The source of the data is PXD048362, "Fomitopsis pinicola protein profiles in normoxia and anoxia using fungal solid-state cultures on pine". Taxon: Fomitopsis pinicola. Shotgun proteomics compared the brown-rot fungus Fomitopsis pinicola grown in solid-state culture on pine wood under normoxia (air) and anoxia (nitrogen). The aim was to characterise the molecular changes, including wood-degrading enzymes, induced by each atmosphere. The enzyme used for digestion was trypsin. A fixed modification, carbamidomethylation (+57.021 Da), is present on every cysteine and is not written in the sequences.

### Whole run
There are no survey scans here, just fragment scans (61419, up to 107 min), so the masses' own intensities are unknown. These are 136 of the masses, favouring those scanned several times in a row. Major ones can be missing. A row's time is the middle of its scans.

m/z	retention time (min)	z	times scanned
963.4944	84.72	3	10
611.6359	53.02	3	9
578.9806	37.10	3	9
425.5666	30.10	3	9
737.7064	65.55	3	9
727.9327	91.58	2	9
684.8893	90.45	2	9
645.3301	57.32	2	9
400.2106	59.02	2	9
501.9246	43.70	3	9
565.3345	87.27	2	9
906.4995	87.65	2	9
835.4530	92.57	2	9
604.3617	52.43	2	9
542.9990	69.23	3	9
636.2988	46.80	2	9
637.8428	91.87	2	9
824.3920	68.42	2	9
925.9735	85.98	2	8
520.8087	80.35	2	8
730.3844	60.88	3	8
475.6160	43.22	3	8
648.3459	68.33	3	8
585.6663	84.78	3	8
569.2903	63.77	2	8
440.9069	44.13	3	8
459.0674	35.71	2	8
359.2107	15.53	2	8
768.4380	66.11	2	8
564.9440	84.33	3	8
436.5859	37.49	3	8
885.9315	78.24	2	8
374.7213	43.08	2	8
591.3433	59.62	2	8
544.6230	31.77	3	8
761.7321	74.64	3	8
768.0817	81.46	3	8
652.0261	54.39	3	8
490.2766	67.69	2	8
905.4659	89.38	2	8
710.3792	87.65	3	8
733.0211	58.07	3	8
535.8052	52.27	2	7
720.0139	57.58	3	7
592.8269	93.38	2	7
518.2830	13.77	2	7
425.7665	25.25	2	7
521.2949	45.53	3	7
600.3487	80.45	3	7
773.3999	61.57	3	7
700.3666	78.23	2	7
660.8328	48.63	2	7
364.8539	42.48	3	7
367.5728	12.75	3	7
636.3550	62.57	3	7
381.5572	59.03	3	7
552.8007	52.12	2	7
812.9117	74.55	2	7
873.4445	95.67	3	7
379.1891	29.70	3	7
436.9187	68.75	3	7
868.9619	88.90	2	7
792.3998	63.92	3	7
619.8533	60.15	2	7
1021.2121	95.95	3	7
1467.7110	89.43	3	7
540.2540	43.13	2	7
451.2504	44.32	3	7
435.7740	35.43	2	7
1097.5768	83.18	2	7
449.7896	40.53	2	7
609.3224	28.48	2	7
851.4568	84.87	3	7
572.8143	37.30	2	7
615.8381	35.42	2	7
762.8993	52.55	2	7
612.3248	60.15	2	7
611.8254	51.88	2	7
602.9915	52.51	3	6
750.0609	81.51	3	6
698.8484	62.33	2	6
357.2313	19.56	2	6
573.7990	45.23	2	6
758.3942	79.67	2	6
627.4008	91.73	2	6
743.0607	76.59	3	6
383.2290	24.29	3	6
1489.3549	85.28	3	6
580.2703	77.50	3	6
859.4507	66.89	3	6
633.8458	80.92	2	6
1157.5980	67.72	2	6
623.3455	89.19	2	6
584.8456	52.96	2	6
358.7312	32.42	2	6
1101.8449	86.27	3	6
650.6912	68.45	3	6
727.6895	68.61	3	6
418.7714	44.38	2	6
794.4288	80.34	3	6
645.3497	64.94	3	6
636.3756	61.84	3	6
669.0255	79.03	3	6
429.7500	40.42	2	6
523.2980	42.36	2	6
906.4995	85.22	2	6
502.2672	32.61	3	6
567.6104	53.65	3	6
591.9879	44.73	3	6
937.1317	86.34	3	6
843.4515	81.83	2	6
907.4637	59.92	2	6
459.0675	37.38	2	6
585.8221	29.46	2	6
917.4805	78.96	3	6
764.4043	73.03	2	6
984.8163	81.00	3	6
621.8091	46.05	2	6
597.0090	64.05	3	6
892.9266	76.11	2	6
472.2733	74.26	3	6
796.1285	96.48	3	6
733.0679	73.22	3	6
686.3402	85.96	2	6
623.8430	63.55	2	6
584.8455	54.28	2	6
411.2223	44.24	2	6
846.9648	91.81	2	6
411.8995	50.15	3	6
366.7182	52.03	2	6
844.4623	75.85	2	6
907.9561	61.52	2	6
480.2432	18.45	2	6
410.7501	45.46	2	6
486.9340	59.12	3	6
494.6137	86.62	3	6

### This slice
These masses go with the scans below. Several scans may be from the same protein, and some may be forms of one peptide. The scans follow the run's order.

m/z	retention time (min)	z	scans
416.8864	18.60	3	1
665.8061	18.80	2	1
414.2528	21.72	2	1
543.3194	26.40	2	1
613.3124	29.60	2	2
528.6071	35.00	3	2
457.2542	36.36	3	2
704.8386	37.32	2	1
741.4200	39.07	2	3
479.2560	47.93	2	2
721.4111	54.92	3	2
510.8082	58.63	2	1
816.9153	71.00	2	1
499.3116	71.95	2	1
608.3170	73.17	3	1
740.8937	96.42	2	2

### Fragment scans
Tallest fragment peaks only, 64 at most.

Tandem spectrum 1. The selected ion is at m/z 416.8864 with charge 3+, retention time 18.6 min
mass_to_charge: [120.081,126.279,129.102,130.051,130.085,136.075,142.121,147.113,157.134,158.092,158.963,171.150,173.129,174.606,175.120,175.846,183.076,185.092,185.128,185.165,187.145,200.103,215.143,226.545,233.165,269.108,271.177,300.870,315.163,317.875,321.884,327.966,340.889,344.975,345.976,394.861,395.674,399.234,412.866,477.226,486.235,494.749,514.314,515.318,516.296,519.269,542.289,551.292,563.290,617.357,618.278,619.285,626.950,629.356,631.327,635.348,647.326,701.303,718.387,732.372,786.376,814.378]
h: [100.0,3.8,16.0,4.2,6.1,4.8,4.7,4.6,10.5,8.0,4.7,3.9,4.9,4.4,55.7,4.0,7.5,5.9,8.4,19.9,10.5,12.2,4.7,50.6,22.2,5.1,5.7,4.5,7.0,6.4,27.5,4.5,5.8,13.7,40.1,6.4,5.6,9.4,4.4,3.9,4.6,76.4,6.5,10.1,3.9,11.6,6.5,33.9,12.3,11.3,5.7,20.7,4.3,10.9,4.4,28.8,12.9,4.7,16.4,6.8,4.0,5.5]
ID: FLSNRDNNIR (firm)
Protein: AP-1 complex subunit gamma (FOMPIDRAFT_1023632, S8E7K4, Fomitopsis schrenkii)
Fragment annotation:
175.120	y1 +R
516.296	y4 +NNI
631.327	y5 +D
494.749	y8 2+ +SNR
551.292	y9 2+ +L
158.092	y1-NH3
271.177	y2-NH3
486.235	y8-NH3 2+
542.289	y9-H2O 2+
233.165	a2
120.081	F immonium

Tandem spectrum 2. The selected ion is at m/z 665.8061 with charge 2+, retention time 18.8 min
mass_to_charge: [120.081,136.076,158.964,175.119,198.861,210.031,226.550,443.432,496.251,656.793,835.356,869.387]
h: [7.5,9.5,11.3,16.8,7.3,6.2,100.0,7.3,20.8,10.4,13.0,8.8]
ID: ASFREEDSYAR (tentative)
Protein: AP-1 complex subunit gamma (FOMPIDRAFT_1023632, S8E7K4, Fomitopsis schrenkii), if the peptide is right
Fragment annotation:
175.119	y1 +R
496.251	y4 +SYA
835.356	b7
656.793	precursor-H2O 2+
120.081	F immonium
136.076	Y immonium

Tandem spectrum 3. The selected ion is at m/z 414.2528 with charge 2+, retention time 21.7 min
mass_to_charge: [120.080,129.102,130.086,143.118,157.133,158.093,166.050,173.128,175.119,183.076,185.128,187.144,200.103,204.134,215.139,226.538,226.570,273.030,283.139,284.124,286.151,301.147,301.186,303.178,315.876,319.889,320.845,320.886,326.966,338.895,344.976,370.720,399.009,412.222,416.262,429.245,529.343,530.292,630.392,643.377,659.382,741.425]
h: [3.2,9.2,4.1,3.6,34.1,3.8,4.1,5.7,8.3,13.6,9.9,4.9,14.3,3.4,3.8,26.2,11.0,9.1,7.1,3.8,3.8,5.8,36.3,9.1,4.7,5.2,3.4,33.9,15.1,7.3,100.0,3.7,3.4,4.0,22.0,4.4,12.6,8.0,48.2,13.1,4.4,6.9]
ID: ALITQPGK (firm)
Protein: Enoyl reductase (ER) domain-containing protein (FOMPIDRAFT_1031239, S8FKA1, Fomitopsis schrenkii)
Fragment annotation:
204.134	y2 +GK
301.186	y3 +P
429.245	y4 +Q
530.292	y5 +T
643.377	y6 +I
185.128	b2 +AL
129.102	y1-H2O
130.086	y1-NH3
412.222	y4-NH3
157.133	a2
283.139	internal-QPG

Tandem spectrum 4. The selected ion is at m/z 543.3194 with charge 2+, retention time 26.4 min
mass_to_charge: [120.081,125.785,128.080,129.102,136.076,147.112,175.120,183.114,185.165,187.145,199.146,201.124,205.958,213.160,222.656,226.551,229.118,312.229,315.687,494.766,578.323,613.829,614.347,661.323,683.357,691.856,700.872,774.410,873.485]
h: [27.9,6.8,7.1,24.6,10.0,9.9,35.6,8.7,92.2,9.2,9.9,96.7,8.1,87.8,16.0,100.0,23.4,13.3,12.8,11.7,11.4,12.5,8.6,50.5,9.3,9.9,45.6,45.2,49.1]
ID: IVVIGNQSAGK (good)
Protein: GED domain-containing protein (FOMPIDRAFT_1043404, S8F281, Fomitopsis schrenkii)
Fragment annotation:
147.112	y1 +K
661.323	y7
774.410	y8 +I
873.485	y9 +V
213.160	b2 +IV
312.229	b3 +V
129.102	y1-H2O
185.165	a2
199.146	internal-VV

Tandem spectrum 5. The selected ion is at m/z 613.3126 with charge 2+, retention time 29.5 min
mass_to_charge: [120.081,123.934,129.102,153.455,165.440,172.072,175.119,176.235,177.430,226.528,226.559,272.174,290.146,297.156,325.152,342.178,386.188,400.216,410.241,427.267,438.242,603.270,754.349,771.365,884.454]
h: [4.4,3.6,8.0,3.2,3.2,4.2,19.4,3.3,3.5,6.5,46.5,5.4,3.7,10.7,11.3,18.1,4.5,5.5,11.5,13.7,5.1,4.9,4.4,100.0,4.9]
ID: LGNGIPASPEDR (good)
Protein: Enoyl reductase (ER) domain-containing protein (FOMPIDRAFT_1031239, S8FKA1, Fomitopsis schrenkii)
Fragment annotation:
175.119	y1 +R
290.146	y2 +D
603.270	y5 +SPE
771.365	y7 +PA
386.188	y7 2+
884.454	y8 +I
342.178	b4
754.349	y7-NH3
325.152	b4-NH3
438.242	b5-NH3
172.072	internal-GN

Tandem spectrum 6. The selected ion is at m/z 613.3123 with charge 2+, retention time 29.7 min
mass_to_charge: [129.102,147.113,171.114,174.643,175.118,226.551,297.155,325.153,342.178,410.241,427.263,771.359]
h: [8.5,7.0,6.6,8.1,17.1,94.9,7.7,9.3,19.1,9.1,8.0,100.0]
Same precursor as scan 5 and at about the same time. The peaks in common include scan 5's b4, y1 and y7.
ID: LGNGIPASPEDR (good)
Protein: Enoyl reductase (ER) domain-containing protein (FOMPIDRAFT_1031239, S8FKA1, Fomitopsis schrenkii)
Fragment annotation:
175.118	y1 +R
771.359	y7
171.114	b2 +LG
342.178	b4 +NG
325.153	b4-NH3

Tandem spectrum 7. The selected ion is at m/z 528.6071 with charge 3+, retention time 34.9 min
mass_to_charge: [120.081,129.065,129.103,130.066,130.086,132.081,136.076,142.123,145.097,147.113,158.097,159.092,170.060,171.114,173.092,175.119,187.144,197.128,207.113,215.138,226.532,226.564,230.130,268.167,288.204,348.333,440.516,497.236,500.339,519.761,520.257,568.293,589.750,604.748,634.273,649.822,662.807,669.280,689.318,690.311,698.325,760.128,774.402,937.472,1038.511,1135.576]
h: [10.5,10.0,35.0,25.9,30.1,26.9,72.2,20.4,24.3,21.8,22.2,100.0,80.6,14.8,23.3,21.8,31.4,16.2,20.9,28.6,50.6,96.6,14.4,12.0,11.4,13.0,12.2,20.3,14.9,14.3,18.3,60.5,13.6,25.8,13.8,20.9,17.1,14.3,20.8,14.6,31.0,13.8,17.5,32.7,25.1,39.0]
ID: LTAYPTYDKNELR (firm)
Protein: AP-1 complex subunit gamma (FOMPIDRAFT_1023632, S8E7K4, Fomitopsis schrenkii)
Fragment annotation:
175.119	y1 +R
288.204	y2 +L
774.402	y6
937.472	y7 +Y
1038.511	y8 +T
519.761	y8 2+
1135.576	y9 +P
568.293	y9 2+
649.822	y10 2+ +Y
215.138	b2 +LT
197.128	b2-H2O
268.167	b3-H2O
187.144	a2
136.076	Y immonium

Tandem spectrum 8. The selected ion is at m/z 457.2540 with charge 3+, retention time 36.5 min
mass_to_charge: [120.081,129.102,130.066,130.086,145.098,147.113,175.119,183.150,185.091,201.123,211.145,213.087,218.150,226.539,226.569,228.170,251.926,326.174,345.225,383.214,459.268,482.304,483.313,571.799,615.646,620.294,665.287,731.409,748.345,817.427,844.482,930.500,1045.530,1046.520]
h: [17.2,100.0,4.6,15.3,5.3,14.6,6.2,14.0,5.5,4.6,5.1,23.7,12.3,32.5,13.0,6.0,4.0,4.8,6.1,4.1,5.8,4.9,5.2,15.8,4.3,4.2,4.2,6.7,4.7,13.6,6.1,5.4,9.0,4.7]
ID: KVPDLSDHFIAK (firm)
Protein: AP-1 complex subunit gamma (FOMPIDRAFT_1023632, S8E7K4, Fomitopsis schrenkii)
Fragment annotation:
147.113	y1 +K
218.150	y2 +A
817.427	y7
930.500	y8 +L
1045.530	y9 +D
571.799	y10 2+ +P
228.170	b2 +KV
129.102	y1-H2O
130.086	y1-NH3
201.123	y2-NH3
211.145	b2-NH3
326.174	internal-PDL
665.287	internal-PDLSDH
120.081	F immonium

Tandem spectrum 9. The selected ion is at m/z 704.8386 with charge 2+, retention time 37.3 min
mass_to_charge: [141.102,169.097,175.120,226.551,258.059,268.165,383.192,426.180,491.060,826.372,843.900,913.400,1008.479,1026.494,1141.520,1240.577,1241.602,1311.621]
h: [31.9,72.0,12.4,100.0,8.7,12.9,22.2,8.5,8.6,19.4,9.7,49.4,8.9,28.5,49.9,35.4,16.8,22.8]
ID: PAVDLSSENSYAR (firm)
Protein: GED domain-containing protein (FOMPIDRAFT_1043404, S8F281, Fomitopsis schrenkii)
Fragment annotation:
175.120	y1 +R
826.372	y7
913.400	y8 +S
1026.494	y9 +L
1141.520	y10 +D
1240.577	y11 +V
1311.621	y12 +A
169.097	b2 +PA
268.165	b3 +V
383.192	b4 +D
1008.479	y9-H2O
141.102	a2

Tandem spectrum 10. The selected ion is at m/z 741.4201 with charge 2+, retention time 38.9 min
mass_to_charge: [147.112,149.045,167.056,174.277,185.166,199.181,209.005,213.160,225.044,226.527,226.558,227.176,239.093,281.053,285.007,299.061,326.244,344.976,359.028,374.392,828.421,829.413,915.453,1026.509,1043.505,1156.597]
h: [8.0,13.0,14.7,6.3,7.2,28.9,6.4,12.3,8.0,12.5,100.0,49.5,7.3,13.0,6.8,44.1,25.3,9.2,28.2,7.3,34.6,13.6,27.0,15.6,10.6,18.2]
ID: IIVIQSPQQEAQK (firm)
Protein: Enoyl reductase (ER) domain-containing protein (FOMPIDRAFT_1031239, S8FKA1, Fomitopsis schrenkii)
Fragment annotation:
147.112	y1 +K
828.421	y7
915.453	y8 +S
1043.505	y9 +Q
1156.597	y10 +I
227.176	b2 +II
326.244	b3 +V
199.181	a2

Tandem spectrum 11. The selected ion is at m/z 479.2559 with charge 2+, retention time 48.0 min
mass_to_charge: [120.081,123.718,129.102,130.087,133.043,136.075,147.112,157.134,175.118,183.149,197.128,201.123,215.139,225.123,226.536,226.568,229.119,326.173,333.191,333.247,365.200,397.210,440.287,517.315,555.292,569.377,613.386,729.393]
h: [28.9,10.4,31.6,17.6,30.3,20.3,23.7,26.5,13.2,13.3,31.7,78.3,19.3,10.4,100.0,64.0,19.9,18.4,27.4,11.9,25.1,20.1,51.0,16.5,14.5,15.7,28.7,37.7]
ID: VEPDLAWK (firm)
Protein: Enoyl reductase (ER) domain-containing protein (FOMPIDRAFT_1031239, S8FKA1, Fomitopsis schrenkii)
Fragment annotation:
147.112	y1 +K
333.191	y2 +W
517.315	y4 +LA
729.393	y6 +PD
365.200	y6 2+
229.119	b2 +VE
326.173	b3 +P
129.102	y1-H2O
130.087	y1-NH3
201.123	a2
397.210	internal-PDLA

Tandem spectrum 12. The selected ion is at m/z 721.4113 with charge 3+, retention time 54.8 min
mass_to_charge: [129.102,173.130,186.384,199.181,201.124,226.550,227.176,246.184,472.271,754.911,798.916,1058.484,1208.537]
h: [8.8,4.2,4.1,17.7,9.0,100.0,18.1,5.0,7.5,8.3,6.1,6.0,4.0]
ID: IIVIQSPQQEAQKLNPEVK (tentative)
Protein: Enoyl reductase (ER) domain-containing protein (FOMPIDRAFT_1031239, S8FKA1, Fomitopsis schrenkii), if the peptide is right
Fragment annotation:
246.184	y2 +VK
472.271	y4 +PE
754.911	y13 2+
227.176	b2 +II
129.102	y1-H2O
199.181	a2

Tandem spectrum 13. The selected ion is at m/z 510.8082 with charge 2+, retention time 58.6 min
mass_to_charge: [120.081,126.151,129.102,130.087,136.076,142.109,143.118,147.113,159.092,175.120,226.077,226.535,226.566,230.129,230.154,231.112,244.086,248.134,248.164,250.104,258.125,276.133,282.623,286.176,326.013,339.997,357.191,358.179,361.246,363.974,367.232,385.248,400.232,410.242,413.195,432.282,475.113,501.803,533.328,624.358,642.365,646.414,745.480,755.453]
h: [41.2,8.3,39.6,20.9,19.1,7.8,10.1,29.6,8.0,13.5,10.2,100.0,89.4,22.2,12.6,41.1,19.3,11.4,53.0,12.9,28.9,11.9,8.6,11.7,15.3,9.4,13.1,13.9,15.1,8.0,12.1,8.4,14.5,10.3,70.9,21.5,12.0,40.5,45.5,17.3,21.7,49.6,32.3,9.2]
ID: QFVLTAITK (firm)
Protein: AP-1 complex subunit gamma (FOMPIDRAFT_1023632, S8E7K4, Fomitopsis schrenkii)
Fragment annotation:
147.113	y1 +K
248.164	y2 +T
361.246	y3 +I
432.282	y4 +A
533.328	y5 +T
646.414	y6 +L
745.480	y7 +V
276.133	b2 +QF
129.102	y1-H2O
130.087	y1-NH3
230.154	y2-H2O
258.125	b2-H2O
357.191	b3-H2O
358.179	b3-NH3
642.365	b6-H2O
755.453	b7-H2O
501.803	precursor-H2O 2+
286.176	internal-LTA
385.248	internal-VLTA
120.081	F immonium

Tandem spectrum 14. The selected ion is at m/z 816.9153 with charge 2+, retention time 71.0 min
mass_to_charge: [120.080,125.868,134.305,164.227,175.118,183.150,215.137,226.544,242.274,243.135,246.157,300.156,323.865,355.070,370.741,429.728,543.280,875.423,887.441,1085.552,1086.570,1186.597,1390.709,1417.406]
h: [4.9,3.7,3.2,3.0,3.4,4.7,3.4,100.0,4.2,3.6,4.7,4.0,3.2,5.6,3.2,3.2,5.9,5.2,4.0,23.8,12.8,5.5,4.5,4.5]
ID: LEGFTPIELNASDAR (firm)
Protein: Replication factor C subunit 1 (DAEQUDRAFT_660052, A0A165UA35, Daedalea quercina)
Fragment annotation:
175.118	y1 +R
246.157	y2 +A
875.423	y8
1085.552	y10 +PI
543.280	y10 2+
1186.597	y11 +T
1390.709	y13 +GF
243.135	b2 +LE
300.156	b3 +G
887.441	b8
215.137	a2
120.080	F immonium

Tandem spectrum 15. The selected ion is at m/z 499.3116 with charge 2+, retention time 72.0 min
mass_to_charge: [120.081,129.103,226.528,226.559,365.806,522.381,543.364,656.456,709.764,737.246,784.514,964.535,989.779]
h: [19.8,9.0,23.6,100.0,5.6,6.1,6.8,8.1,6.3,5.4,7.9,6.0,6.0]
ID: GGVGALAALIR (good)
Protein: Replication factor C subunit 1 (DAEQUDRAFT_660052, A0A165UA35, Daedalea quercina)
Fragment annotation:
543.364	y5
656.456	y6 +L
784.514	y8 +GA

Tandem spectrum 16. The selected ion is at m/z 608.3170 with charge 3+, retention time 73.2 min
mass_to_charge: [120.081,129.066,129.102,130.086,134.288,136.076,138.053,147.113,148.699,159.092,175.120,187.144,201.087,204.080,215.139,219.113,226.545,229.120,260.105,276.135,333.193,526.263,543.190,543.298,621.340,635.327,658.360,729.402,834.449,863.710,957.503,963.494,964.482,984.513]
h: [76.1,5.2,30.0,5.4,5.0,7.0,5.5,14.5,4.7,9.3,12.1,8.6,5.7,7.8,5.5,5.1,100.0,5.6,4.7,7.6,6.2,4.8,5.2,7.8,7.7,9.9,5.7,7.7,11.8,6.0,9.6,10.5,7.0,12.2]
ID: GAFAEYVKVEPDLAWK (good)
Protein: Enoyl reductase (ER) domain-containing protein (FOMPIDRAFT_1031239, S8FKA1, Fomitopsis schrenkii)
Fragment annotation:
147.113	y1 +K
333.193	y2 +W
957.503	y8
129.066	b2 +GA
276.135	b3 +F
129.102	y1-H2O
130.086	y1-NH3
120.081	F immonium
136.076	Y immonium
159.092	W immonium

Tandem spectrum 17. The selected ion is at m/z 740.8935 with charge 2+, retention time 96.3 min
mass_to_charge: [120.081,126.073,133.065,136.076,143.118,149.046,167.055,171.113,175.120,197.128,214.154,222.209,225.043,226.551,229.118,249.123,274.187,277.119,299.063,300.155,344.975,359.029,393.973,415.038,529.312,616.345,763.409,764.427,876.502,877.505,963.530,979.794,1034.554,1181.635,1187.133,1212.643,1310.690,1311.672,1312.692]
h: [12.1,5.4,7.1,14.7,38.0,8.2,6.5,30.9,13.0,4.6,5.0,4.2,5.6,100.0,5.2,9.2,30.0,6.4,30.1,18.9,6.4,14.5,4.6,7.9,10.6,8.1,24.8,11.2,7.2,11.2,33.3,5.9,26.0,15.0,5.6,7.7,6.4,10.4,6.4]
ID: AVEFASLFNLDVR (firm)
Protein: AP-1 complex subunit gamma (FOMPIDRAFT_1023632, S8E7K4, Fomitopsis schrenkii)
Fragment annotation:
175.120	y1 +R
274.187	y2 +V
616.345	y5 +NLD
763.409	y6 +F
876.502	y7 +L
963.530	y8 +S
1034.554	y9 +A
1181.635	y10 +F
1310.690	y11 +E
171.113	b2 +AV
300.155	b3 +E
143.118	a2
229.118	internal-VE
249.123	internal-EF-CO
277.119	internal-EF
120.081	F immonium

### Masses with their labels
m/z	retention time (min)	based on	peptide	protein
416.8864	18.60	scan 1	FLSNRDNNIR	AP-1 complex subunit gamma (S8E7K4)
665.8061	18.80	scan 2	ASFREEDSYAR (uncertain)	AP-1 complex subunit gamma (S8E7K4), if the peptide is right
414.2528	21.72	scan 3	ALITQPGK	Enoyl reductase (ER) domain-containing protein (S8FKA1)
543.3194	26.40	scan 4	IVVIGNQSAGK	GED domain-containing protein (S8F281)
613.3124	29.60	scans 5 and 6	LGNGIPASPEDR	Enoyl reductase (ER) domain-containing protein (S8FKA1)
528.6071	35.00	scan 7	LTAYPTYDKNELR	AP-1 complex subunit gamma (S8E7K4)
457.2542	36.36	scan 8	KVPDLSDHFIAK	AP-1 complex subunit gamma (S8E7K4)
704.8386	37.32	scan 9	PAVDLSSENSYAR	GED domain-containing protein (S8F281)
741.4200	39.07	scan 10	IIVIQSPQQEAQK	Enoyl reductase (ER) domain-containing protein (S8FKA1)
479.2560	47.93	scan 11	VEPDLAWK	Enoyl reductase (ER) domain-containing protein (S8FKA1)
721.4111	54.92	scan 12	IIVIQSPQQEAQKLNPEVK (uncertain)	Enoyl reductase (ER) domain-containing protein (S8FKA1), if the peptide is right
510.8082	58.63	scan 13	QFVLTAITK	AP-1 complex subunit gamma (S8E7K4)
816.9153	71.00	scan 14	LEGFTPIELNASDAR	Replication factor C subunit 1 (A0A165UA35)
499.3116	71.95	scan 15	GGVGALAALIR	Replication factor C subunit 1 (A0A165UA35)
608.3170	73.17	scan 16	GAFAEYVKVEPDLAWK	Enoyl reductase (ER) domain-containing protein (S8FKA1)
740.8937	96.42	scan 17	AVEFASLFNLDVR	AP-1 complex subunit gamma (S8E7K4)

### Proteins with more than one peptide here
- Scans 1, 7, 8, 13 and 17: 5 peptides of AP-1 complex subunit gamma (FOMPIDRAFT_1023632, S8E7K4, Fomitopsis schrenkii). These scans cover residues 166-177, 315-324, 524-532, 566-578 and 723-735 of its 839 residues. Scan 2 may belong here too.
- Scans 3, 5, 6, 10, 11 and 16: 5 peptides of Enoyl reductase (ER) domain-containing protein (FOMPIDRAFT_1031239, S8FKA1, Fomitopsis schrenkii). These scans cover residues 3-10, 91-106, 243-255 and 277-288 of its 343 residues. Scan 12 may belong here too.
- Scans 4 and 9: 2 peptides of GED domain-containing protein (FOMPIDRAFT_1043404, S8F281, Fomitopsis schrenkii). These scans cover residues 2-14 and 40-50 of its 913 residues.
- Scans 14 and 15: 2 peptides of Replication factor C subunit 1 (DAEQUDRAFT_660052, A0A165UA35, Daedalea quercina). These scans cover residues 217-231 and 271-281 of its 700 residues.